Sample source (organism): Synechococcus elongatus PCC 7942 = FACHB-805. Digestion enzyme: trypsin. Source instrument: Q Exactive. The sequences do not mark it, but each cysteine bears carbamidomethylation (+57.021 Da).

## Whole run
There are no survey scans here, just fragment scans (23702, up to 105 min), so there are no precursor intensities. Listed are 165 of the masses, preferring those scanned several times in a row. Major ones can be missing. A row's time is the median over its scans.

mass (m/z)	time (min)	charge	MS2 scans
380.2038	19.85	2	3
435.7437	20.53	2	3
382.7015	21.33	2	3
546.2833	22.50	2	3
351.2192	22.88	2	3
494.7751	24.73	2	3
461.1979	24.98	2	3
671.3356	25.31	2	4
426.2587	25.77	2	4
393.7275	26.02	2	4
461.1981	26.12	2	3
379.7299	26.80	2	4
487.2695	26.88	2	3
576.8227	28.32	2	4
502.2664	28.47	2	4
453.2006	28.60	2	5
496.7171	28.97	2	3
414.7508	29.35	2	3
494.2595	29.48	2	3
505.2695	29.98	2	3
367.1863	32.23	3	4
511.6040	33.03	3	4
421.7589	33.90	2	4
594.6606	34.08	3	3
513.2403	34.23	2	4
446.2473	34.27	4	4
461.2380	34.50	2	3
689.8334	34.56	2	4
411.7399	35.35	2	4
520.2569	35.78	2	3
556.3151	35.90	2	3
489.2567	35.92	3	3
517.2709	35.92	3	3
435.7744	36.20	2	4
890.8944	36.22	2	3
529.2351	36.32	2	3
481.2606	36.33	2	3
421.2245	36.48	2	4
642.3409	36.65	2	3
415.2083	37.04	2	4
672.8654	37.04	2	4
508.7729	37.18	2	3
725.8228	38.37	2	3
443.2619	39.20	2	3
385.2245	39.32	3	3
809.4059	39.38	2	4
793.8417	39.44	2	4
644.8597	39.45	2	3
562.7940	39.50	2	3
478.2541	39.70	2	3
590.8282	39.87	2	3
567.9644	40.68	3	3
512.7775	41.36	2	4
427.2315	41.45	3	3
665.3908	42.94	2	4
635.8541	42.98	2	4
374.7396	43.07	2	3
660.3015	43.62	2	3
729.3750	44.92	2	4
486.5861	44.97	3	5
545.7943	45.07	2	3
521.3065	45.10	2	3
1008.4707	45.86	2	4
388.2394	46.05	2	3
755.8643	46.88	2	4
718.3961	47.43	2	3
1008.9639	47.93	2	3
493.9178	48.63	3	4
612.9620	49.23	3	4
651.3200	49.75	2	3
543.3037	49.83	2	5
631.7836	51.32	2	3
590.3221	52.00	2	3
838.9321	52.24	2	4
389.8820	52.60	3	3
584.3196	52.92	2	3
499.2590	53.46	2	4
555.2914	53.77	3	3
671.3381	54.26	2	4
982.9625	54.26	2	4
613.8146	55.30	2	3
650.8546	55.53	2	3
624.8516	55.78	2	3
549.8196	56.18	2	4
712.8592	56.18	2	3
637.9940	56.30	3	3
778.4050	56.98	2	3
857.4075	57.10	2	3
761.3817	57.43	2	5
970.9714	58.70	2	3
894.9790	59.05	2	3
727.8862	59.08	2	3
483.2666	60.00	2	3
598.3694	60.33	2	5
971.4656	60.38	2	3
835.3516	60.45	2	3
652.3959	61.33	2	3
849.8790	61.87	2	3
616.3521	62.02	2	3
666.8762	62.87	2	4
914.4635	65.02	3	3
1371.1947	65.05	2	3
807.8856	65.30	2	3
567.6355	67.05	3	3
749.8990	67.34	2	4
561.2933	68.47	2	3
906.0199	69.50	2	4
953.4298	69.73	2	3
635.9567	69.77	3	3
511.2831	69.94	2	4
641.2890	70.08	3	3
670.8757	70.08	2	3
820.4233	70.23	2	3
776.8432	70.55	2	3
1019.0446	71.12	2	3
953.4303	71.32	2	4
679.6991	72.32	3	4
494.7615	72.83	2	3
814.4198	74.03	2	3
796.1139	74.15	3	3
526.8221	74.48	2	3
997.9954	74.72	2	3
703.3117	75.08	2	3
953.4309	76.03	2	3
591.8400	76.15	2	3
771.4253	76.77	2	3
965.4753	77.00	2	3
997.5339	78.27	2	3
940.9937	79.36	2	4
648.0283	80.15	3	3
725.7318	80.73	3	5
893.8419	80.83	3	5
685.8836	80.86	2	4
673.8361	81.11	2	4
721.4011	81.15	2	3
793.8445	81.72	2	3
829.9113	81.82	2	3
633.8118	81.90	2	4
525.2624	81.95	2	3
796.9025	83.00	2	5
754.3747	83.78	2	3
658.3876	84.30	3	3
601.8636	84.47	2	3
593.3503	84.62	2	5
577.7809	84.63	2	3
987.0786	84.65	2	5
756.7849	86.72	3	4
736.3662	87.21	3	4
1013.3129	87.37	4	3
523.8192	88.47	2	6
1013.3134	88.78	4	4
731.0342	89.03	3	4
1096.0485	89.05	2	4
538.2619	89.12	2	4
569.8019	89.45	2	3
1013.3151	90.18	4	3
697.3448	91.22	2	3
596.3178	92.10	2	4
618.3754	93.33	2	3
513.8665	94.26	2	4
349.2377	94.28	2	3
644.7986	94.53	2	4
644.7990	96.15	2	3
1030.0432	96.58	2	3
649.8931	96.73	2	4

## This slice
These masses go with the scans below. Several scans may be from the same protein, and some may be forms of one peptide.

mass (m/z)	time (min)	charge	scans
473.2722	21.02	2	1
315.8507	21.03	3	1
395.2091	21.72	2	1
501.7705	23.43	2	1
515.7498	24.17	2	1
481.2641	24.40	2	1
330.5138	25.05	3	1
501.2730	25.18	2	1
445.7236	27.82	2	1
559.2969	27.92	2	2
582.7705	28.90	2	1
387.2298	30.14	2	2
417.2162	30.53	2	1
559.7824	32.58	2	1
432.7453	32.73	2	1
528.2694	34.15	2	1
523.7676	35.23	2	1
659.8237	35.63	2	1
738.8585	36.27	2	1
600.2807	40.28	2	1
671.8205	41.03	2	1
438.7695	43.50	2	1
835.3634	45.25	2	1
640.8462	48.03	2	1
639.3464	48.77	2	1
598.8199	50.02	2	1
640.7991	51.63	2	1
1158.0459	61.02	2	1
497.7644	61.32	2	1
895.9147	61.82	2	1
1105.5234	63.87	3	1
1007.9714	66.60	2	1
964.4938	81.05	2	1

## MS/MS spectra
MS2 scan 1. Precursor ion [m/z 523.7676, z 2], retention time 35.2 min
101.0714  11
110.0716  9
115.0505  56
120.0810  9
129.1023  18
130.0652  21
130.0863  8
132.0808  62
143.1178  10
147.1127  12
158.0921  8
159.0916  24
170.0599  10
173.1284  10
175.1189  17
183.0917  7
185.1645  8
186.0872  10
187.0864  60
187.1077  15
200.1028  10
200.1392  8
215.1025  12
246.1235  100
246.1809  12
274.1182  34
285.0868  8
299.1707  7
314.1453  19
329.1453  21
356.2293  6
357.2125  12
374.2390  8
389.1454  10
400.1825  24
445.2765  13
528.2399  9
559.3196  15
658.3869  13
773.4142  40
Proposed peptides:
1. SWDVNAQVK, probability 99%
Peak identities: 246.1235 [a2] | 773.4142 [y7] | 274.1182 [b2] | 400.1825 [internal DVNA] | 159.0916 [imm W] | 329.1453 [internal DVN] | 314.1453 [internal NAQ] | 129.1023 [y1-18] | 559.3196 [y5] | 658.3869 [y6] | 445.2765 [y4] | 246.1809 [y2] | 357.2125 [y3-17] | 147.1127 [y1] | 101.0714 [imm Q] | 389.1454 [b3] | 374.2390 [y3] | 130.0863 [y1-17] | 299.1707 [internal AQV] | 356.2293 [y3-18]

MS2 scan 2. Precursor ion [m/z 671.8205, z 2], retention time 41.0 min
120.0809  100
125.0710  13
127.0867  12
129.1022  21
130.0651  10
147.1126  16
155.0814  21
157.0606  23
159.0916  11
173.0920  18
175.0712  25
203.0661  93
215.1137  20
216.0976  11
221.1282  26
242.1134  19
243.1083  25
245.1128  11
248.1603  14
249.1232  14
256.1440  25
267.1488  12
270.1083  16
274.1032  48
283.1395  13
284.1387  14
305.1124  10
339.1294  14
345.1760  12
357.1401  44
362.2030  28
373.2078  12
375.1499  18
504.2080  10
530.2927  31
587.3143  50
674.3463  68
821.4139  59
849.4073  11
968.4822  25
Proposed peptides:
1. SDATFFSGPANTK, probability 99%
Peak identities: 120.0809 [imm F] | 203.0661 [b2] | 674.3463 [y7] | 821.4139 [y8] | 587.3143 [y6] | 274.1032 [b3] | 357.1401 [b4-18] | 530.2927 [y5] | 362.2030 [y3] | 221.1282 [internal TF-28] | 968.4822 [y9] | 175.0712 [a2] | 155.0814 [internal GP] | 129.1022 [y1-18] | 242.1134 [internal SGP] | 173.0920 [internal AT] | 375.1499 [b4] | 147.1126 [y1] | 249.1232 [internal TF] | 248.1603 [y2] | 283.1395 [internal PAN] | 345.1760 [y3-17] | 127.0867 [internal GP-28] | 216.0976 [internal NT] | 504.2080 [b5-18]

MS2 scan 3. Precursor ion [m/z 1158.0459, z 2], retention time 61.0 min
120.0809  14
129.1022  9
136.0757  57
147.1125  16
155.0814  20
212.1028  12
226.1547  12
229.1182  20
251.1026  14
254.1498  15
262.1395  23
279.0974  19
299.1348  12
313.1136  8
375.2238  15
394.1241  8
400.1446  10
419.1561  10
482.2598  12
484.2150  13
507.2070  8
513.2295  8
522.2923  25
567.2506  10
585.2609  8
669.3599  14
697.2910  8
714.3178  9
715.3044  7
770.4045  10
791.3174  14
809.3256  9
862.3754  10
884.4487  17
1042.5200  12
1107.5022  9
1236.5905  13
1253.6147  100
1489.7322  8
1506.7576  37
Proposed peptides:
1. LDYDGTGSPGVPNSANTFFLDK, probability 99%
Peak identities: 1253.6147 [y11] | 136.0757 [imm Y] | 1506.7576 [y14] | 522.2923 [y4] | 262.1395 [y2] | 229.1182 [b2] | 155.0814 [internal PG] | 279.0974 [internal DY] | 884.4487 [y7] | 147.1125 [y1] | 254.1498 [internal PGV] | 375.2238 [y3] | 251.1026 [internal DY-28] | 120.0809 [imm F] | 791.3174 [b8-18] | 669.3599 [y5] | 484.2150 [internal PNSAN] | 1236.5905 [y11-17] | 299.1348 [internal PNS] | 1042.5200 [y9] | 212.1028 [internal PN] | 770.4045 [y6] | 809.3256 [b8] | 129.1022 [y1-18] | 394.1241 [internal DYD] | 1489.7322 [y14-17] | 585.2609 [internal PNSANT] | 507.2070 [b4]

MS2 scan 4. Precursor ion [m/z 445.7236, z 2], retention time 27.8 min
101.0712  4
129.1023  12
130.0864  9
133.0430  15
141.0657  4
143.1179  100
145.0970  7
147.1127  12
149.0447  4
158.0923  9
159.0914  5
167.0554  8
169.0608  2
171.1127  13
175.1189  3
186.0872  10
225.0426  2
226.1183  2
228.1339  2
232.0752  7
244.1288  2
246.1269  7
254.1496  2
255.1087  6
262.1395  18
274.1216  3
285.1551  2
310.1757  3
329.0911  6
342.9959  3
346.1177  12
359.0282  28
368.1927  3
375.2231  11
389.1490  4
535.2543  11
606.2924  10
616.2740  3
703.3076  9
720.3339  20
Proposed peptides:
1. GLNACLDK, probability 99%
Peak identities: 143.1179 [a2] | 720.3339 [y6] | 262.1395 [y2] | 133.0430 [imm C(cam)] | 171.1127 [b2] | 129.1023 [y1-18] | 346.1177 [internal NAC] | 147.1127 [y1] | 375.2231 [y3] | 535.2543 [y4] | 186.0872 [internal NA] | 606.2924 [y5] | 158.0923 [internal NA-28] | 130.0864 [y1-17] | 703.3076 [y6-17] | 232.0752 [internal AC] | 246.1269 [internal CL-28] | 389.1490 [internal CLD] | 274.1216 [internal CL] | 285.1551 [b3] | 244.1288 [y2-18] | 228.1339 [internal LN]

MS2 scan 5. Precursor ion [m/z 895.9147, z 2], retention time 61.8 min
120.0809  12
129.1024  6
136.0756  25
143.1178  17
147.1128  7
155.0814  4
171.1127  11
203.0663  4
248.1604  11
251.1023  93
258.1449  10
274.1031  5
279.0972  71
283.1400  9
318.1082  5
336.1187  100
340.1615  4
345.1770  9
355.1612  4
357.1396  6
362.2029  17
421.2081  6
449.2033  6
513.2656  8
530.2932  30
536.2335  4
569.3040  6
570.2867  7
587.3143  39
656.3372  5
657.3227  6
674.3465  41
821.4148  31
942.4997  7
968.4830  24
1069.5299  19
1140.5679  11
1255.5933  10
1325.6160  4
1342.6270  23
Against scan 2, the neutral mass is about 448.19 Da heavier. Shared peaks include that scan's y1, y2, y3, y5, y6, y7, y8 and y9.
Proposed peptides:
1. DYGLSDATFFSGPANTK, probability 99%
Peak identities: 336.1187 [b3] | 251.1023 [a2] | 279.0972 [b2] | 674.3465 [y7] | 587.3143 [y6] | 821.4148 [y8] | 530.2932 [y5] | 136.0756 [imm Y] | 968.4830 [y9] | 1342.6270 [y13] | 1069.5299 [y10] | 143.1178 [internal GL-28] | 362.2029 [y3] | 120.0809 [imm F] | 248.1604 [y2] | 171.1127 [internal GL] | 1140.5679 [y11] | 1255.5933 [y12] | 258.1449 [internal GLS] | 345.1770 [y3-17] | 283.1400 [internal PAN] | 513.2656 [y5-17] | 570.2867 [y6-17] | 147.1128 [y1] | 421.2081 [a4] | 657.3227 [y7-17] | 449.2033 [b4] | 569.3040 [y6-18] | 129.1024 [y1-18] | 656.3372 [y7-18] | 274.1031 [internal SDA] | 318.1082 [b3-18] | 155.0814 [internal GP] | 203.0663 [internal SD] | 536.2335 [b5] | 340.1615 [internal GPAN]

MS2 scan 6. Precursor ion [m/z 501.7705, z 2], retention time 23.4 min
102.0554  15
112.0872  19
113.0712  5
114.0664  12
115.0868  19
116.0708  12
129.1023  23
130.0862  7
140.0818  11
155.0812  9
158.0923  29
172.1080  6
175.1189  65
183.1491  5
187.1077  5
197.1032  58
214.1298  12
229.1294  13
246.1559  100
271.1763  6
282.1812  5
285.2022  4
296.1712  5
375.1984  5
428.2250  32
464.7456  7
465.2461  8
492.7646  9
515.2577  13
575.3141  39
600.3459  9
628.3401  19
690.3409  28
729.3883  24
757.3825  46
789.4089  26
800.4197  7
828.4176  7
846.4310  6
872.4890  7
Proposed peptides:
1. GRVDSLEAR, probability 99%
Peak identities: 246.1559 [y2] | 175.1189 [y1] | 197.1032 [b2-17] | 757.3825 [b7] | 575.3141 [y5] | 428.2250 [b4] | 158.0923 [y1-17] | 690.3409 [y6] | 789.4089 [y7] | 729.3883 [a7] | 628.3401 [b6] | 112.0872 [imm R-17] | 102.0554 [imm E] | 229.1294 [y2-17] | 515.2577 [b5] | 214.1298 [b2] | 600.3459 [a6] | 492.7646 [parent-18^2] | 465.2461 [y8-17^2 iso1] | 464.7456 [y8-17^2] | 800.4197 [a8] | 828.4176 [b8] | 296.1712 [b3-17] | 375.1984 [y3] | 285.2022 [a3]

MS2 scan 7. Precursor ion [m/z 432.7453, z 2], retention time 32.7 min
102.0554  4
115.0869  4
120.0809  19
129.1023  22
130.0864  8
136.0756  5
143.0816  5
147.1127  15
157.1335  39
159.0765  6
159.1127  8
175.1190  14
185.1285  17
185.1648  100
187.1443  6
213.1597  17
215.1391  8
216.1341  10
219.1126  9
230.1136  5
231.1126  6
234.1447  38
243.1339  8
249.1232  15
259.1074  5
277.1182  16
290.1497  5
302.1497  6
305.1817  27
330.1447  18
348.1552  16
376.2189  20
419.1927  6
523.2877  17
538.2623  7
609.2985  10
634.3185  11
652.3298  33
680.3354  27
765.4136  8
Proposed peptides:
1. VIEFAASK, probability 99%
Peak identities: 185.1648 [a2] | 234.1447 [y2] | 652.3298 [y6] | 305.1817 [y3] | 129.1023 [y1-18] | 376.2189 [y4] | 120.0809 [imm F] | 330.1447 [internal EFA-18] | 213.1597 [b2] | 523.2877 [y5] | 277.1182 [internal EF] | 348.1552 [internal EFA] | 147.1127 [y1] | 249.1232 [internal EF-28] | 634.3185 [y6-18] | 216.1341 [y2-18] | 219.1126 [internal FA] | 765.4136 [y7] | 215.1391 [internal IE-28] | 243.1339 [internal IE] | 130.0864 [y1-17] | 159.0765 [internal AS] | 419.1927 [internal EFAA] | 290.1497 [internal FAA] | 143.0816 [internal AA] | 230.1136 [internal AAS] | 259.1074 [internal EF-18] | 115.0869 [internal AA-28] | 102.0554 [imm E]

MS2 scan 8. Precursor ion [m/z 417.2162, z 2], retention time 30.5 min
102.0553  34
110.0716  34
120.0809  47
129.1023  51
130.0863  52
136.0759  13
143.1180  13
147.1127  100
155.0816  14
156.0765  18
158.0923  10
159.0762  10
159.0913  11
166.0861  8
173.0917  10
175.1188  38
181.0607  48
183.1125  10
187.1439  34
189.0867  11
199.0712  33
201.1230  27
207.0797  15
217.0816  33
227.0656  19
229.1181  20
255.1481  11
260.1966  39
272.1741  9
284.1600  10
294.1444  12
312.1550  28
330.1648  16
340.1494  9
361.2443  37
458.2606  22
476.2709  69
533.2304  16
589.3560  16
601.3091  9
Proposed peptides:
1. EDLDTLK, probability 99%
Peak identities: 147.1127 [y1] | 476.2709 [y4] | 130.0863 [y1-17] | 129.1023 [y1-18] | 260.1966 [y2] | 361.2443 [y3] | 102.0553 [a1] | 217.0816 [a2] | 201.1230 [internal DL-28] | 458.2606 [y4-18] | 229.1181 [internal DL] | 227.0656 [b2-18] | 330.1648 [a3] | 589.3560 [y5] | 340.1494 [b3-18]

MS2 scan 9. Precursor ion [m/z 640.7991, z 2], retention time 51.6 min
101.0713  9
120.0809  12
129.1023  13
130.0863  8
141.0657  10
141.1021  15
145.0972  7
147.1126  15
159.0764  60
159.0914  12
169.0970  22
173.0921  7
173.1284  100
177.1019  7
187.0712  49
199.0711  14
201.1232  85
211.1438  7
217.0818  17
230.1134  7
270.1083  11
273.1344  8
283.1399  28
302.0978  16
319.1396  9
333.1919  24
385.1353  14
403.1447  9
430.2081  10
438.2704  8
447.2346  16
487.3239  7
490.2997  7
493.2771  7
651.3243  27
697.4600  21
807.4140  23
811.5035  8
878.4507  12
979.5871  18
Proposed peptides:
1. DADTAGVGFNWK, probability 99%
Peak identities: 159.0764 [a2] | 187.0712 [b2] | 651.3243 [y5] | 333.1919 [y2] | 807.4140 [y7] | 217.0818 [internal DT] | 447.2346 [y3] | 302.0978 [b3] | 147.1126 [y1] | 385.1353 [b4-18] | 199.0711 [internal DT-18] | 129.1023 [y1-18] | 878.4507 [y8] | 159.0914 [imm W] | 120.0809 [imm F] | 430.2081 [y3-17] | 319.1396 [internal GFN] | 403.1447 [b4] | 130.0863 [y1-17] | 230.1134 [internal TAG] | 145.0972 [internal TA-28] | 173.0921 [internal TA]
Further peaks fit a co-eluting peptide: TVVPANPLVQLK, charge 2, m/z 639.89; its peaks: 201.1232 [b2] | 487.3239 [y4] | 697.4600 [y6] | 811.5035 [y7] | 979.5871 [y9]

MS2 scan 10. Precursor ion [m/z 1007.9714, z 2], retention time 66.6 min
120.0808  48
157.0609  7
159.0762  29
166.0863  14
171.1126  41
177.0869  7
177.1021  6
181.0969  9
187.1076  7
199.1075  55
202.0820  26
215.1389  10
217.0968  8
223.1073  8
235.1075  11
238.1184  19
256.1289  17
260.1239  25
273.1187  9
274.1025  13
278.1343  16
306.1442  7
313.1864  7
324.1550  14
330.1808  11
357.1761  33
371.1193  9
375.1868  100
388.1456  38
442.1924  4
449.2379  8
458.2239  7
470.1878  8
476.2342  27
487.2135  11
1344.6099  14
Proposed peptides:
1. NSADVSTVNSGGVFGFTPTGT, probability 90%
Peak identities: 375.1868 [y4] | 199.1075 [internal TP] | 120.0808 [imm F] | 171.1126 [internal TP-28] | 388.1456 [b4] | 357.1761 [y4-18] | 159.0762 [y2-18] | 476.2342 [y5] | 202.0820 [b2] | 260.1239 [y3-18] | 238.1184 [internal PTG-18] | 256.1289 [internal PTG] | 278.1343 [y3] | 274.1025 [internal SAD] | 487.2135 [b5] | 371.1193 [b4-17] | 273.1187 [b3] | 181.0969 [internal TP-18] | 470.1878 [b5-17] | 177.0869 [y2] | 187.1076 [internal VS] | 458.2239 [y5-18] | 306.1442 [internal GFT]

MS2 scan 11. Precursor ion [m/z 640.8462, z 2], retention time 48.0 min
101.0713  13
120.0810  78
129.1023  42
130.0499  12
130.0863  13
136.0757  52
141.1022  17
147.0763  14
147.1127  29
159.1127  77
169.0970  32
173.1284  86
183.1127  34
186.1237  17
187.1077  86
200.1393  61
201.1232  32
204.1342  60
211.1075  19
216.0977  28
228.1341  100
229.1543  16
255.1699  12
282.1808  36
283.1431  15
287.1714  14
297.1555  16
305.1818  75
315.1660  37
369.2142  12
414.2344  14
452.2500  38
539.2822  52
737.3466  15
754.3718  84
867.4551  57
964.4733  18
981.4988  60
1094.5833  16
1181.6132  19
Proposed peptides:
1. VSLNLNTSFTGK, probability 99%
Peak identities: 228.1341 [internal LN] | 173.1284 [internal SL-28] | 187.1077 [b2] | 754.3718 [y7] | 120.0810 [imm F] | 159.1127 [a2] | 305.1818 [y3] | 200.1393 [internal LN-28] | 981.4988 [y9] | 204.1342 [y2] | 867.4551 [y8] | 539.2822 [y5] | 129.1023 [y1-18] | 452.2500 [y4] | 315.1660 [internal SLN] | 282.1808 [b3-18] | 183.1127 [internal SL-18] | 169.0970 [b2-18] | 201.1232 [internal SL] | 147.1127 [y1] | 216.0977 [internal NT] | 1181.6132 [y11] | 964.4733 [y9-17] | 186.1237 [y2-18] | 1094.5833 [y10] | 297.1555 [internal SLN-18] | 737.3466 [y7-17] | 287.1714 [y3-18] | 414.2344 [b4] | 130.0863 [y1-17]

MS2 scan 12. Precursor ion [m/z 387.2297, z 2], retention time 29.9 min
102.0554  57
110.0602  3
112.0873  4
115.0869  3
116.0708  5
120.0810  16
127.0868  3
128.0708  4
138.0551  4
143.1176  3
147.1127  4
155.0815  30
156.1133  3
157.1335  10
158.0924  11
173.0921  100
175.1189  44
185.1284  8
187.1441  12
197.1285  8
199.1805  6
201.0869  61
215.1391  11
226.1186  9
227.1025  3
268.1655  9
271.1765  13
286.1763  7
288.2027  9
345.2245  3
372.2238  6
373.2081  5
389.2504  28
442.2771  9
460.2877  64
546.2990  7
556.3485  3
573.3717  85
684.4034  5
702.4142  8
Proposed peptides:
1. AELATLR, probability 99%
Peak identities: 173.0921 [a2] | 573.3717 [y5] | 460.2877 [y4] | 201.0869 [b2] | 102.0554 [imm E] | 175.1189 [y1] | 389.2504 [y3] | 271.1765 [y2-17] | 187.1441 [internal TL-28] | 215.1391 [internal TL] | 158.0924 [y1-17] | 157.1335 [internal LA-28] | 288.2027 [y2] | 442.2771 [y4-18] | 197.1285 [internal TL-18] | 185.1284 [internal LA] | 702.4142 [y6] | 286.1763 [a3] | 372.2238 [y3-17] | 684.4034 [y6-18] | 112.0873 [imm R-17] | 556.3485 [y5-17]

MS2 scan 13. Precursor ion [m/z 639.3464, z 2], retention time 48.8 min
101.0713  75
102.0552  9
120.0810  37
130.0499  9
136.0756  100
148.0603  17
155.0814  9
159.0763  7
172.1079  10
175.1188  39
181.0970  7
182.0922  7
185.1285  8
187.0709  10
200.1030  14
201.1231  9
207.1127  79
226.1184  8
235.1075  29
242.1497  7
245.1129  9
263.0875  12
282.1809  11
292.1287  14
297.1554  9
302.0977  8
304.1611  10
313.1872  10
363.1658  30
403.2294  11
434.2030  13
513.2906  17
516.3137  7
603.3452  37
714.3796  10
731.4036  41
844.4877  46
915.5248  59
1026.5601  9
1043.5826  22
Proposed peptides:
1. AYQALQSLVER, probability 99%
Peak identities: 136.0756 [imm Y] | 207.1127 [a2] | 101.0713 [imm Q] | 915.5248 [y8] | 844.4877 [y7] | 731.4036 [y6] | 175.1188 [y1] | 603.3452 [y5] | 363.1658 [b3] | 235.1075 [b2] | 1043.5826 [y9] | 513.2906 [y9-18^2] | 200.1030 [internal QA] | 292.1287 [internal YQ] | 434.2030 [b4] | 403.2294 [y3] | 304.1611 [y2] | 172.1079 [internal QA-28] | 714.3796 [y6-17] | 313.1872 [internal QAL] | 102.0552 [imm E] | 1026.5601 [y9-17] | 201.1231 [internal SL] | 185.1285 [internal AL] | 242.1497 [internal LQ] | 516.3137 [y4]

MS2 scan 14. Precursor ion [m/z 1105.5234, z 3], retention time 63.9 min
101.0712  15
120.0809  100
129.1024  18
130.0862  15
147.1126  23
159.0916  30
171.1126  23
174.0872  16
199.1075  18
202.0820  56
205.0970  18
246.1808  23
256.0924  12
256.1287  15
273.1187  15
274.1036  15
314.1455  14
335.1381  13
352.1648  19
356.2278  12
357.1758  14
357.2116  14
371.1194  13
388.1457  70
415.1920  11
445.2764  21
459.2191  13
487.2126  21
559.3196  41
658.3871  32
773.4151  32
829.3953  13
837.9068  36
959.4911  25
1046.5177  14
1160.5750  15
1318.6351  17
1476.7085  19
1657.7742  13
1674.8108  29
Compared with scan 10, the neutral mass is about 1299.62 Da heavier. Recurring here: that scan's b2, b3, b4 and b5. Moved by the same mass: scan 10's y2 to 1476.7085 (y14 here), y4 to 1674.8108 (y16 here).
Proposed peptides:
1. NSADVSTVNSGGVFGFTPTGTGTNSWDVNAQVK, probability 99%
Peak identities: 120.0809 [imm F] | 388.1457 [b4] | 202.0820 [b2] | 559.3196 [y5] | 837.9068 [y16^2] | 658.3871 [y6] | 773.4151 [y7] | 159.0916 [imm W] | 1674.8108 [y16] | 959.4911 [y8] | 147.1126 [y1] | 171.1126 [internal TP-28] | 246.1808 [y2] | 487.2126 [b5] | 445.2764 [y4] | 1476.7085 [y14] | 352.1648 [internal FGF] | 129.1024 [y1-18] | 199.1075 [internal TP] | 205.0970 [internal FG] | 1318.6351 [y12] | 174.0872 [a2] | 274.1036 [internal SAD] | 256.1287 [internal PTG] | 130.0862 [y1-17] | 273.1187 [b3] | 101.0712 [imm Q] | 1160.5750 [y10] | 357.2116 [y3-17] | 314.1455 [internal NAQ] | 357.1758 [internal TPTG] | 1046.5177 [y9] | 459.2191 [a5] | 829.3953 [y16-17^2] | 371.1194 [b4-17] | 1657.7742 [y16-17] | 256.0924 [b3-17] | 356.2278 [y3-18]

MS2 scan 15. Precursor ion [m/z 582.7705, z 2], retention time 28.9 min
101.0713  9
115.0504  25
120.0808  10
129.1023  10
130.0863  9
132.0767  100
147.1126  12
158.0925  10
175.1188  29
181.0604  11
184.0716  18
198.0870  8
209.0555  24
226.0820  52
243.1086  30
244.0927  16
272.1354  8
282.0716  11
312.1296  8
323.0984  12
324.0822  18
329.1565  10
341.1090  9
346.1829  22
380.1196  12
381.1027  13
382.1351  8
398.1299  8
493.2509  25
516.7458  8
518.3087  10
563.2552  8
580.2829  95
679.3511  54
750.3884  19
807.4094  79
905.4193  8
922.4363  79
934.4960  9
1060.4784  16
Proposed peptides:
1. NQDGAVSFGNR, probability 90%
Peak identities: 580.2829 [y5] | 807.4094 [y8] | 922.4363 [y9] | 679.3511 [y6] | 226.0820 [b2-17] | 243.1086 [b2] | 175.1188 [y1] | 493.2509 [y4] | 346.1829 [y3] | 750.3884 [y7] | 244.0927 [internal QD] | 120.0808 [imm F] | 329.1565 [y3-17] | 158.0925 [y1-17] | 101.0713 [imm Q] | 341.1090 [b3-17] | 563.2552 [y5-17] | 516.7458 [y10-18^2] | 272.1354 [y2-17] | 398.1299 [b4-17]

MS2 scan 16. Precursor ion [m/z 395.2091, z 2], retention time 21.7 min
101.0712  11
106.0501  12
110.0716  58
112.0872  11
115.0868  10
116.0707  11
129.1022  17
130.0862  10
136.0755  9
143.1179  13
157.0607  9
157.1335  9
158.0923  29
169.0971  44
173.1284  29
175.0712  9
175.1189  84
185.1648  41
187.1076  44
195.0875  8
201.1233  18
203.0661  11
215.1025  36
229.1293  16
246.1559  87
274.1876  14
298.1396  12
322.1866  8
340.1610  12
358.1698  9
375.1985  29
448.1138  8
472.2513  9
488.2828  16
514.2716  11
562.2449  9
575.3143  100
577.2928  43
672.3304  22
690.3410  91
Compared with scan 6, this peptide measures about 213.12 Da lighter. Recurring here: that scan's y1, y2, y3, y5 and y6. Shifted by that mass: that scan's b4 to 215.1025 (b2 here).
Proposed peptides:
1. VDSLEAR, probability 99%
Peak identities: 575.3143 [y5] | 690.3410 [y6] | 246.1559 [y2] | 175.1189 [y1] | 187.1076 [a2] | 215.1025 [b2] | 173.1284 [internal SL-28] | 158.0923 [y1-17] | 375.1985 [y3] | 672.3304 [y6-18] | 201.1233 [internal SL] | 488.2828 [y4] | 229.1293 [y2-17] | 203.0661 [internal DS] | 112.0872 [imm R-17] | 175.0712 [internal DS-28] | 358.1698 [y3-17]

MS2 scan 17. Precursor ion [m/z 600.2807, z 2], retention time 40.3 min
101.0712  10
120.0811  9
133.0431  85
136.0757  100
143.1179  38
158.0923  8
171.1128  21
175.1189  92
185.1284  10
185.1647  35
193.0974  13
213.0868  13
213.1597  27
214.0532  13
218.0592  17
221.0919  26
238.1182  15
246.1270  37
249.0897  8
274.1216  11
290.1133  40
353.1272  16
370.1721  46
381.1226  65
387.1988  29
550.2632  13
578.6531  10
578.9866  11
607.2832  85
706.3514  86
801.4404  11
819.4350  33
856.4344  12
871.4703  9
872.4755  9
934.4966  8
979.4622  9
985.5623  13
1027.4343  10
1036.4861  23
Proposed peptides:
1. YGCIVGYPDR, probability 99%
Peak identities: 136.0757 [imm Y] | 175.1189 [y1] | 706.3514 [y6] | 607.2832 [y5] | 133.0431 [imm C(cam)] | 381.1226 [b3] | 370.1721 [y3-17] | 246.1270 [internal CI-28] | 185.1647 [internal IV-28] | 819.4350 [y7] | 387.1988 [y3] | 213.1597 [internal IV] | 221.0919 [b2] | 1036.4861 [y9] | 218.0592 [internal GC] | 353.1272 [a3] | 193.0974 [a2] | 213.0868 [internal PD] | 550.2632 [y4] | 274.1216 [internal CI] | 979.4622 [y8] | 158.0923 [y1-17]

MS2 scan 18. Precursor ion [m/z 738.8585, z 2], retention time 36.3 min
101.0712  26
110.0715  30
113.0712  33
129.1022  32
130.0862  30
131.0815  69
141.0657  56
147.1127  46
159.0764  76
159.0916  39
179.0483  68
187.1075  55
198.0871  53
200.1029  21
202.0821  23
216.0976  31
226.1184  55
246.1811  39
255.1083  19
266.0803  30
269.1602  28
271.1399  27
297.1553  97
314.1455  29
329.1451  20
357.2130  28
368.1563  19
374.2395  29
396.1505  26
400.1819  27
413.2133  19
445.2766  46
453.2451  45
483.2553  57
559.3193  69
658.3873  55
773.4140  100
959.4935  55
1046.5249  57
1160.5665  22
Relative to scan 1, the neutral mass is about 430.18 Da heavier. Shared peaks include that scan's y1, y2, y3, y4, y5, y6 and y7.
Proposed peptides:
1. GTGTNSWDVNAQVK, probability 99%
Peak identities: 773.4140 [y7] | 159.0764 [b2] | 559.3193 [y5] | 131.0815 [a2] | 1046.5249 [y9] | 141.0657 [b2-18] | 959.4935 [y8] | 658.3873 [y6] | 198.0871 [b3-18] | 445.2766 [y4] | 147.1127 [y1] | 159.0916 [imm W] | 246.1811 [y2] | 129.1022 [y1-18] | 216.0976 [b3] | 130.0862 [y1-17] | 374.2395 [y3] | 314.1455 [internal NAQ] | 357.2130 [y3-17] | 400.1819 [internal DVNA] | 101.0712 [imm Q] | 202.0821 [internal NS] | 1160.5665 [y10] | 200.1029 [internal AQ] | 329.1451 [internal DVN] | 413.2133 [internal VNAQ]

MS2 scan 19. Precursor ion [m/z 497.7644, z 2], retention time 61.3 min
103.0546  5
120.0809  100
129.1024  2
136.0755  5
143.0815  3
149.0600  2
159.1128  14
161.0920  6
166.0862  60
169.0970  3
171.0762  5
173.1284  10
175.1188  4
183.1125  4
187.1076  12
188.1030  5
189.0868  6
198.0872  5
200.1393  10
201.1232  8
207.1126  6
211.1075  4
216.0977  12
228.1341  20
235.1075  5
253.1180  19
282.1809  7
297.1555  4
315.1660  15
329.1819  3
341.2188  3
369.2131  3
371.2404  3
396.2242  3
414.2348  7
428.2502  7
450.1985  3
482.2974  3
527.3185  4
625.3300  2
Against scan 11, this peptide measures about 286.16 Da lighter. Recurring here: scan 11's b2 and b4. Moved by the same mass: that scan's y4 to 166.0862 (y1 here), y5 to 253.1180 (y2 here).
Proposed peptides:
1. VSLNLNTSF, probability 99%
Peak identities: 120.0809 [imm F] | 166.0862 [y1] | 228.1341 [internal LN] | 253.1180 [y2] | 315.1660 [internal SLN] | 159.1128 [a2] | 187.1076 [b2] | 216.0977 [internal NT] | 200.1393 [internal LN-28] | 173.1284 [internal SL-28] | 201.1232 [internal SL] | 428.2502 [internal SLNL] | 414.2348 [b4] | 282.1809 [b3-18] | 189.0868 [internal TS] | 161.0920 [internal TS-28] | 235.1075 [y2-18] | 171.0762 [internal TS-18] | 198.0872 [internal NT-18] | 188.1030 [internal NT-28] | 297.1555 [internal SLN-18] | 527.3185 [b5] | 183.1125 [internal SL-18] | 450.1985 [y4-18] | 396.2242 [b4-18] | 329.1819 [internal LNT] | 169.0970 [b2-18] | 341.2188 [internal LNL]

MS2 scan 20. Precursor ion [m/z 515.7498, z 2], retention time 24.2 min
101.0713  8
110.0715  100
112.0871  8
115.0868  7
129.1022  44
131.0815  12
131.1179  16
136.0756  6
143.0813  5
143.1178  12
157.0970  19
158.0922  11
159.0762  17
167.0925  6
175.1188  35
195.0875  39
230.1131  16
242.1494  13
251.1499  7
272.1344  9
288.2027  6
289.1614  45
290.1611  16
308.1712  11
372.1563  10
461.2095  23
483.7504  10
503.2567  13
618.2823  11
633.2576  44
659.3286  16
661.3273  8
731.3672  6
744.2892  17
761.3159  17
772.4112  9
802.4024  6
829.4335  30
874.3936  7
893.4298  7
Proposed peptides:
1. GVLQGDGDNR, probability 98%
Peak identities: 289.1614 [y2] | 129.1022 [a2] | 633.2576 [y6] | 175.1188 [y1] | 461.2095 [y4] | 157.0970 [b2] | 761.3159 [y7] | 744.2892 [y7-17] | 242.1494 [internal LQ] | 158.0922 [y1-17] | 372.1563 [y7-18^2] | 272.1344 [y2-17] | 112.0871 [imm R-17] | 101.0713 [imm Q] | 874.3936 [y8]

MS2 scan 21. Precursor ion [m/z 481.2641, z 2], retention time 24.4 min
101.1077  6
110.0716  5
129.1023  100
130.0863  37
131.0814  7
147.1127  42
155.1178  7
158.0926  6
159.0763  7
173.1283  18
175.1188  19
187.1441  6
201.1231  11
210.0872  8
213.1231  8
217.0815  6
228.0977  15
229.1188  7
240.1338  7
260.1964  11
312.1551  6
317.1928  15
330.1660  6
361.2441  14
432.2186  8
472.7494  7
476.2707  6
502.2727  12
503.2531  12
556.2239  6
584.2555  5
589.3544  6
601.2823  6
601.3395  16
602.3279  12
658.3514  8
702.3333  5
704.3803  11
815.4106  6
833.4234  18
Relative to scan 8, the neutral mass is about 128.10 Da heavier. Recurring here: that scan's y1, y2, y3, y4 and y5.
Proposed peptides:
1. KEDLDTLK, probability 99%
Peak identities: 129.1023 [y1-18] | 147.1127 [y1] | 130.0863 [y1-17] | 833.4234 [y7] | 361.2441 [y3] | 704.3803 [y6] | 260.1964 [y2] | 472.7494 [parent-17^2] | 240.1338 [b2-18] | 589.3544 [y5] | 312.1551 [internal LDT-18] | 330.1660 [internal LDT] | 601.2823 [b5] | 101.1077 [a1] | 815.4106 [b7] | 476.2707 [y4] | 702.3333 [b6] | 584.2555 [b5-17]

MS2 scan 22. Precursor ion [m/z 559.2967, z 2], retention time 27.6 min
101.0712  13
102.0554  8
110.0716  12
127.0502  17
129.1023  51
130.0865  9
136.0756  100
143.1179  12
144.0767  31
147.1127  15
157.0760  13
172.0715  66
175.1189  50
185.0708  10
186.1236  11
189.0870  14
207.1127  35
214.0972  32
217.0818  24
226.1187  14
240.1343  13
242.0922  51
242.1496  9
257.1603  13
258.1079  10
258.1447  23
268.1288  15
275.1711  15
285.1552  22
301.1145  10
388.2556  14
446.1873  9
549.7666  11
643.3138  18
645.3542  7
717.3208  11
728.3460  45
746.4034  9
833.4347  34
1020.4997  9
Proposed peptides:
1. NGLSTEQLQK, probability 99%
Peak identities: 172.0715 [b2] | 129.1023 [y1-18] | 833.4347 [y7] | 144.0767 [a2] | 258.1447 [y2-17] | 285.1552 [b3] | 275.1711 [y2] | 268.1288 [b3-17] | 147.1127 [y1] | 388.2556 [y3] | 101.0712 [imm Q] | 257.1603 [a3] | 130.0865 [y1-17] | 746.4034 [y6] | 446.1873 [internal STEQ] | 102.0554 [imm E] | 645.3542 [y5]

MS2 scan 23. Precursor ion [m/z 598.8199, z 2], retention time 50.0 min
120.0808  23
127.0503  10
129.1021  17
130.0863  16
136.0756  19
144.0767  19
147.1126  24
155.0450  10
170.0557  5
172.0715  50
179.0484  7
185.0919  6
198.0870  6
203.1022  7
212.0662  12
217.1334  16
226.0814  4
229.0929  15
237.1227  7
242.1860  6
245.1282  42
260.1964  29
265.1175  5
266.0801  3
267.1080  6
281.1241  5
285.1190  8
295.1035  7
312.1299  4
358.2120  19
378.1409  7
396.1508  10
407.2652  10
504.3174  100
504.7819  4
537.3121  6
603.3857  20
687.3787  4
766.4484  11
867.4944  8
Proposed peptides:
1. NGGTTYVPFLK, probability 99%
Peak identities: 504.3174 [y4] | 172.0715 [b2] | 245.1282 [internal PF] | 260.1964 [y2] | 147.1126 [y1] | 120.0808 [imm F] | 603.3857 [y5] | 136.0756 [imm Y] | 144.0767 [a2] | 358.2120 [internal PFL] | 129.1021 [y1-18] | 217.1334 [internal PF-28] | 130.0863 [y1-17] | 229.0929 [b3] | 212.0662 [b3-17] | 766.4484 [y6] | 407.2652 [y3] | 155.0450 [b2-17] | 867.4944 [y7] | 203.1022 [internal TT] | 237.1227 [internal TY-28] | 185.0919 [internal TT-18] | 242.1860 [y2-18] | 265.1175 [internal TY] | 312.1299 [b4-18]

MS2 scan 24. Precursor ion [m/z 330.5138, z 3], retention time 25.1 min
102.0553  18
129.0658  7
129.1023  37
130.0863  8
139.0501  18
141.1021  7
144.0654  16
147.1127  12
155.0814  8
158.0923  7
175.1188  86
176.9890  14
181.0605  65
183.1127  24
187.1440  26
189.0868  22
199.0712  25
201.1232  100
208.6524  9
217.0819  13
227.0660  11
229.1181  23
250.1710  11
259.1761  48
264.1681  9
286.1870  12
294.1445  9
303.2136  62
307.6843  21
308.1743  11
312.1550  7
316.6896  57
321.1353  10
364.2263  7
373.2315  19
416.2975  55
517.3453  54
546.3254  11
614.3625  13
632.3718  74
Relative to scan 8, the neutral mass is about 156.10 Da heavier. Moved by the same mass: scan 8's y1 to 303.2136 (y2 here), y2 to 416.2975 (y3 here), y3 to 517.3453 (y4 here), y4 to 632.3718 (y5 here).
Proposed peptides:
1. EDLDTLKR, probability 99%
Peak identities: 201.1232 [internal DL-28] | 175.1188 [y1] | 632.3718 [y5] | 303.2136 [y2] | 316.6896 [y5^2] | 416.2975 [y3] | 517.3453 [y4] | 259.1761 [y4^2] | 229.1181 [internal DL] | 307.6843 [y5-18^2] | 373.2315 [y6^2] | 102.0553 [a1] | 217.0819 [a2] | 614.3625 [y5-18] | 286.1870 [y2-17] | 250.1710 [y4-18^2] | 227.0660 [b2-18] | 308.1743 [y5-17^2] | 208.6524 [y3^2] | 364.2263 [y6-18^2] | 158.0923 [y1-17]

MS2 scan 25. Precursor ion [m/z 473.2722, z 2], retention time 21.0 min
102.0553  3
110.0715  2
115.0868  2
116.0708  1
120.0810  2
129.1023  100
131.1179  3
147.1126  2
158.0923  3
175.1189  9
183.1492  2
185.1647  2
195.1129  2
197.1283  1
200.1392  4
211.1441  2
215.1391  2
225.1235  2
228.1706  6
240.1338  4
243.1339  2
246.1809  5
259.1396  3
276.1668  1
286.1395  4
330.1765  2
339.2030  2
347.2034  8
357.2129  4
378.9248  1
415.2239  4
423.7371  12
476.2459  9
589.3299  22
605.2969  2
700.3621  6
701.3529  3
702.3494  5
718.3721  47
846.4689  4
Proposed peptides:
1. VKELEATR, probability 99%
Peak identities: 718.3721 [y6] | 589.3299 [y5] | 423.7371 [y7^2] | 175.1189 [y1] | 476.2459 [y4] | 347.2034 [y3] | 700.3621 [y6-18] | 228.1706 [b2] | 415.2239 [y7-17^2] | 846.4689 [y7] | 357.2129 [b3] | 701.3529 [y6-17] | 102.0553 [imm E] | 259.1396 [y2-17] | 158.0923 [y1-17] | 215.1391 [internal EL-28] | 330.1765 [y3-17] | 243.1339 [internal EL] | 225.1235 [internal EL-18] | 211.1441 [b2-17] | 339.2030 [b3-18] | 276.1668 [y2]

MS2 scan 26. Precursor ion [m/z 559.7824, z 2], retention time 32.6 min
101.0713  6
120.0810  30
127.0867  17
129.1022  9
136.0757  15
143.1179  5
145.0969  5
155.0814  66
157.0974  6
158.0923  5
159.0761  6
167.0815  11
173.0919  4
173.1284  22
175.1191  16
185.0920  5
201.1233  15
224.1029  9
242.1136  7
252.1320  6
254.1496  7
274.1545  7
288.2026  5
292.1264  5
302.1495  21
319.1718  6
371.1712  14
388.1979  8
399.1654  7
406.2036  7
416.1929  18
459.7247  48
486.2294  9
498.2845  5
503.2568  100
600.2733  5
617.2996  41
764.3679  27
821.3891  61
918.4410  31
Proposed peptides:
1. LSPGFNPSGSR, probability 99%
Peak identities: 503.2568 [y5] | 155.0814 [internal PG] | 821.3891 [y8] | 459.7247 [y9^2] | 617.2996 [y6] | 918.4410 [y9] | 120.0810 [imm F] | 764.3679 [y7] | 173.1284 [a2] | 302.1495 [y3-17] | 416.1929 [internal PGFN] | 127.0867 [internal PG-28] | 175.1191 [y1] | 201.1233 [b2] | 167.0815 [internal SP-18] | 224.1029 [internal SPG-18] | 486.2294 [y5-17] | 388.1979 [y4-18] | 406.2036 [y4] | 242.1136 [internal SPG] | 157.0974 [internal SP-28] | 252.1320 [y5^2] | 319.1718 [y3] | 185.0920 [internal SP] | 600.2733 [y6-17] | 158.0923 [y1-17]

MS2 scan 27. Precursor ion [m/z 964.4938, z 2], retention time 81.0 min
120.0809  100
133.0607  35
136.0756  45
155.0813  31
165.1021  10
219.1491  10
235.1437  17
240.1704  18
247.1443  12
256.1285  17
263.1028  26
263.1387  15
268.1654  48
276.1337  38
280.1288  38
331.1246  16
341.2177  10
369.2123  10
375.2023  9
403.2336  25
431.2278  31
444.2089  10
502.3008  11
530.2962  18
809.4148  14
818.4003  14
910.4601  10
Proposed peptides:
1. FQVTDNISITPGIYVFN, probability 90%
Peak identities: 120.0809 [imm F] | 268.1654 [internal PGI] | 136.0756 [imm Y] | 276.1337 [b2] | 280.1288 [y2] | 133.0607 [y1] | 431.2278 [internal PGIY] | 155.0813 [internal PG] | 263.1028 [y2-17] | 530.2962 [internal PGIYV] | 235.1437 [internal YV-28] | 256.1285 [internal TPG] | 331.1246 [internal TDN] | 263.1387 [internal YV] | 818.4003 [b7] | 809.4148 [y7] | 247.1443 [internal VF] | 444.2089 [internal QVTD] | 219.1491 [internal VF-28] | 369.2123 [internal ITPG] | 910.4601 [y8] | 375.2023 [b3]

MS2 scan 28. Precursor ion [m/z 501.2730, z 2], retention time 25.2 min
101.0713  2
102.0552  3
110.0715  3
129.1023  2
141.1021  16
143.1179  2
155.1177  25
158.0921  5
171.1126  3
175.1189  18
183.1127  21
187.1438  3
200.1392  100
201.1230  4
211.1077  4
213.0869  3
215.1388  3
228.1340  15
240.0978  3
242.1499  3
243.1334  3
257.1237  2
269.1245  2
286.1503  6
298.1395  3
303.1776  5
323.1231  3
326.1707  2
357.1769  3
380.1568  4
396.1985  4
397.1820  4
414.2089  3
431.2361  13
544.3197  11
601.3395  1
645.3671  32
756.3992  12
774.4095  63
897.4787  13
Proposed peptides:
1. NIETIQQR, probability 99%
Peak identities: 200.1392 [a2] | 774.4095 [y6] | 645.3671 [y5] | 175.1189 [y1] | 228.1340 [b2] | 431.2361 [y3] | 756.3992 [y6-18] | 544.3197 [y4] | 286.1503 [y2-17] | 158.0921 [y1-17] | 303.1776 [y2] | 211.1077 [b2-17] | 102.0552 [imm E] | 414.2089 [y3-17] | 215.1388 [internal TI] | 242.1499 [internal IQ] | 187.1438 [internal TI-28] | 357.1769 [b3] | 243.1334 [internal IE] | 101.0713 [imm Q] | 257.1237 [internal QQ]

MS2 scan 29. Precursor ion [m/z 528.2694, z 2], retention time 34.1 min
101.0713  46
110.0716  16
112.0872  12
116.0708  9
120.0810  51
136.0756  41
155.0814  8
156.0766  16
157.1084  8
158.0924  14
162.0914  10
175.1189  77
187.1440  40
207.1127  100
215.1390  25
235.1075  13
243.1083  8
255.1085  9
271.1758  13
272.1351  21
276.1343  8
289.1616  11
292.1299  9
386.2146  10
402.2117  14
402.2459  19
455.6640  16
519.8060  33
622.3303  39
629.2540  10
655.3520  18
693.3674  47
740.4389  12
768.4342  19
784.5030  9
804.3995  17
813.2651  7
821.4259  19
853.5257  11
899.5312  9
Proposed peptides:
1. SFQAGYINR, probability 99%
Peak identities: 207.1127 [a2] | 175.1189 [y1] | 120.0810 [imm F] | 693.3674 [y6] | 101.0713 [imm Q] | 136.0756 [imm Y] | 622.3303 [y5] | 272.1351 [y2-17] | 821.4259 [y7] | 402.2459 [y3] | 804.3995 [y7-17] | 158.0924 [y1-17] | 235.1075 [b2] | 112.0872 [imm R-17] | 289.1616 [y2] | 292.1299 [internal AGY] | 157.1084 [y1-18] | 276.1343 [internal FQ]

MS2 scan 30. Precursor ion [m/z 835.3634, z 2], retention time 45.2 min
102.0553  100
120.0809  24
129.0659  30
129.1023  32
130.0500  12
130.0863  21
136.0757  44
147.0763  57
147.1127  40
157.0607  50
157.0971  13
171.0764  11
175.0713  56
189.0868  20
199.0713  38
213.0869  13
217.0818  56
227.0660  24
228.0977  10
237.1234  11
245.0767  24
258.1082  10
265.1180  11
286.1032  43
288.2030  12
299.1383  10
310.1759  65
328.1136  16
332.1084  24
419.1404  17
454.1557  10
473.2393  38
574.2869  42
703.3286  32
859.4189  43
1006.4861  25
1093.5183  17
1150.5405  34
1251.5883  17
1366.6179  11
Proposed peptides:
1. SSEDTGSFGVETYYK, probability 99%
Peak identities: 102.0553 [imm E] | 310.1759 [y2] | 147.0763 [a2] | 217.0818 [internal SE] | 175.0713 [b2] | 157.0607 [b2-18] | 136.0757 [imm Y] | 286.1032 [b3-18] | 859.4189 [y7] | 574.2869 [y4] | 147.1127 [y1] | 199.0713 [internal SE-18] | 473.2393 [y3] | 1150.5405 [y10] | 703.3286 [y5] | 129.1023 [y1-18] | 1006.4861 [y8] | 227.0660 [internal ED-18] | 120.0809 [imm F] | 332.1084 [internal SED] | 245.0767 [internal ED] | 130.0863 [y1-17] | 189.0868 [internal SE-28] | 419.1404 [b4] | 1251.5883 [y11] | 1093.5183 [y9] | 157.0971 [internal GV] | 1366.6179 [y12] | 265.1180 [internal TY] | 237.1234 [internal TY-28]

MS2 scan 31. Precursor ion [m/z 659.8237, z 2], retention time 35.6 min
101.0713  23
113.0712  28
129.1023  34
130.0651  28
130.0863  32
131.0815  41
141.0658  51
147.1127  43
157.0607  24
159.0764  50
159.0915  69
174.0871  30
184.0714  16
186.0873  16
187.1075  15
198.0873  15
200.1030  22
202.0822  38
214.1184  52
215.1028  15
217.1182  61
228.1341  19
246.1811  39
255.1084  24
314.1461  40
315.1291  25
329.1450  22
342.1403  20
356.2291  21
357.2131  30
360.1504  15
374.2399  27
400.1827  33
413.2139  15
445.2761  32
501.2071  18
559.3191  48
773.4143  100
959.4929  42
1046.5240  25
Against scan 18, this peptide measures about 158.07 Da lighter. Recurring here: scan 18's y1, y2, y3, y4, y5, y7, y8 and y9.
Proposed peptides:
1. GTNSWDVNAQVK, probability 99%
Peak identities: 773.4143 [y7] | 159.0915 [imm W] | 214.1184 [internal VN] | 141.0658 [b2-18] | 159.0764 [b2] | 559.3191 [y5] | 147.1127 [y1] | 959.4929 [y8] | 131.0815 [a2] | 314.1461 [internal NAQ] | 246.1811 [y2] | 202.0822 [internal NS] | 129.1023 [y1-18] | 400.1827 [internal DVNA] | 445.2761 [y4] | 130.0863 [y1-17] | 357.2131 [y3-17] | 174.0871 [internal NS-28] | 374.2399 [y3] | 1046.5240 [y9] | 255.1084 [b3-18] | 101.0713 [imm Q] | 329.1450 [internal DVN] | 200.1030 [internal AQ] | 356.2291 [y3-18] | 342.1403 [b4-18] | 228.1341 [internal QV] | 186.0873 [internal NA] | 184.0714 [internal NS-18] | 413.2139 [internal VNAQ] | 360.1504 [b4] | 215.1028 [internal DV] | 187.1075 [internal DV-28]

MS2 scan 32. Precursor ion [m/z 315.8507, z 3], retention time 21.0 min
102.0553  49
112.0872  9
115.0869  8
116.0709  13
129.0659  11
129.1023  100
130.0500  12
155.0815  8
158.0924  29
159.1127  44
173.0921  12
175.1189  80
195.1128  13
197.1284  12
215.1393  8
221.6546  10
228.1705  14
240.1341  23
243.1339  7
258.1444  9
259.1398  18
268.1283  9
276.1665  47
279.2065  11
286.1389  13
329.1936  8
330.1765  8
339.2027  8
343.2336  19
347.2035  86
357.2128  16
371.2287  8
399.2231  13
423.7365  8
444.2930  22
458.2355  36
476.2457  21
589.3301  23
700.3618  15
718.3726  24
The same neutral mass as scan 25, in a different charge state and at about the same time. Recurring here: scan 25's b3, y1, y2, y3, y4, y5, y6 and y7^2.
Proposed peptides:
1. VKELEATR, probability 99%
Peak identities: 347.2035 [y3] | 175.1189 [y1] | 102.0553 [imm E] | 276.1665 [y2] | 458.2355 [y4-18] | 158.0924 [y1-17] | 718.3726 [y6] | 240.1341 [internal KE-18] | 589.3301 [y5] | 476.2457 [y4] | 259.1398 [y2-17] | 357.2128 [b3] | 700.3618 [y6-18] | 228.1705 [b2] | 173.0921 [internal AT] | 112.0872 [imm R-17] | 258.1444 [internal KE] | 423.7365 [y7^2] | 329.1936 [y3-18] | 215.1393 [internal EL-28] | 330.1765 [y3-17] | 155.0815 [internal AT-18] | 339.2027 [b3-18] | 371.2287 [internal KEL] | 243.1339 [internal EL]

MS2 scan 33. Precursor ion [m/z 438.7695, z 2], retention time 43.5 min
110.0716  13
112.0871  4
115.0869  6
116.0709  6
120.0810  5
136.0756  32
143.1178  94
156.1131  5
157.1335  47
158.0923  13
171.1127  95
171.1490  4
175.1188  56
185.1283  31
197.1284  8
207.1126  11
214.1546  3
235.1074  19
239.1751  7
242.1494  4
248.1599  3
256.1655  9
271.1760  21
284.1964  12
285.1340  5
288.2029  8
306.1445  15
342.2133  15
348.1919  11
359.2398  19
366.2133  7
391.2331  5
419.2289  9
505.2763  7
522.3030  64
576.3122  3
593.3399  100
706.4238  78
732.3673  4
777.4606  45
Proposed peptides:
1. VALAYALR, probability 99%
Peak identities: 593.3399 [y5] | 171.1127 [b2] | 143.1178 [a2] | 706.4238 [y6] | 522.3030 [y4] | 175.1188 [y1] | 157.1335 [internal AL-28] | 777.4606 [y7] | 136.0756 [imm Y] | 185.1283 [internal AL] | 271.1760 [y2-17] | 235.1074 [internal AY] | 359.2398 [y3] | 342.2133 [y3-17] | 306.1445 [internal AYA] | 158.0923 [y1-17] | 284.1964 [b3] | 207.1126 [internal AY-28] | 348.1919 [internal LAY] | 419.2289 [internal ALAY] | 256.1655 [internal ALA] | 288.2029 [y2] | 505.2763 [y4-17] | 112.0871 [imm R-17] | 576.3122 [y5-17]

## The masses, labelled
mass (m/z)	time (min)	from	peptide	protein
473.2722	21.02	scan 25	VKELEATR	Probable porin (Q31N75)
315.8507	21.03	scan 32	VKELEATR	Probable porin (Q31N75)
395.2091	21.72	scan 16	VDSLEAR	Probable porin (Q31N75)
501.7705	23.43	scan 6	GRVDSLEAR	Probable porin (Q31N75)
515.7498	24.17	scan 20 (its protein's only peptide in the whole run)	GVLQGDGDNR	NTP pyrophosphohydrolase MazG-like domain-containing protein (Q31S38) (rests on one peptide)
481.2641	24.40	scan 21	KEDLDTLK	Probable porin (Q31N75)
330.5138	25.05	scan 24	EDLDTLKR	Probable porin (Q31N75)
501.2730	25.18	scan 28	NIETIQQR	Probable porin (Q31N75)
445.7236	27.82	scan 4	GLNACLDK	Probable porin (Q31N75)
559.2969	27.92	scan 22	NGLSTEQLQK	Probable porin (Q31N75)
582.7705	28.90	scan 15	NQDGAVSFGNR	Probable porin (Q31N75)
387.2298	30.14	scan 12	AELATLR	Probable porin (Q31N75)
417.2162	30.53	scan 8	EDLDTLK	Probable porin (Q31N75)
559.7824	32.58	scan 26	LSPGFNPSGSR	Probable porin (Q31N75)
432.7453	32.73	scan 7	VIEFAASK	Probable porin (Q31N75)
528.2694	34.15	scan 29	SFQAGYINR	Probable porin (Q31N75)
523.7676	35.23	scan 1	SWDVNAQVK	Probable porin (Q31N75)
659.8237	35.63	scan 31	GTNSWDVNAQVK	Probable porin (Q31N75)
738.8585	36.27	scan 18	GTGTNSWDVNAQVK	Probable porin (Q31N75)
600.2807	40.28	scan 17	YGCIVGYPDR	Probable porin (Q31N75)
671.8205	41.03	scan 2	SDATFFSGPANTK	Probable porin (Q31N75)
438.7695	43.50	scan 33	VALAYALR	Probable porin (Q31N75)
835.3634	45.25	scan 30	SSEDTGSFGVETYYK	Probable porin (Q31N75)
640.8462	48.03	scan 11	VSLNLNTSFTGK	Probable porin (Q31N75)
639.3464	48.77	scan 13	AYQALQSLVER	Probable porin (Q31N75)
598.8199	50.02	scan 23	NGGTTYVPFLK	Probable porin (Q31N75)
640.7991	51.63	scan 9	DADTAGVGFNWK	Probable porin (Q31N75)
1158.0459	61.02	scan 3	LDYDGTGSPGVPNSANTFFLDK	Probable porin (Q31N75)
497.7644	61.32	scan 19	VSLNLNTSF	Probable porin (Q31N75)
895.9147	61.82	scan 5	DYGLSDATFFSGPANTK	Probable porin (Q31N75)
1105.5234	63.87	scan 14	NSADVSTVNSGGVFGFTPTGTGTNSWDVNAQVK	Probable porin (Q31N75)
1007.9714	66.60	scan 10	NSADVSTVNSGGVFGFTPTGT	Probable porin (Q31N75)
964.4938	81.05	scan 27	FQVTDNISITPGIYVFN	Probable porin (Q31N75)

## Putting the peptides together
- Scans 1, 2, 3, 4, 5, 6, 7, 8, 9, 10, 11, 12, 13, 14, 15, 16, 17, 18, 19, 21, 22, 23, 24, 25, 26, 27, 28, 29, 30, 31, 32 and 33: 31 peptides of Probable porin (Synpcc7942_1464, Q31N75). These scans cover residues 25-34, 63-83, 99-122, 129-152, 179-201, 212-252, 275-291, 306-317, 323-364, 374-381, 478-509 and 516-526 of its 531 residues.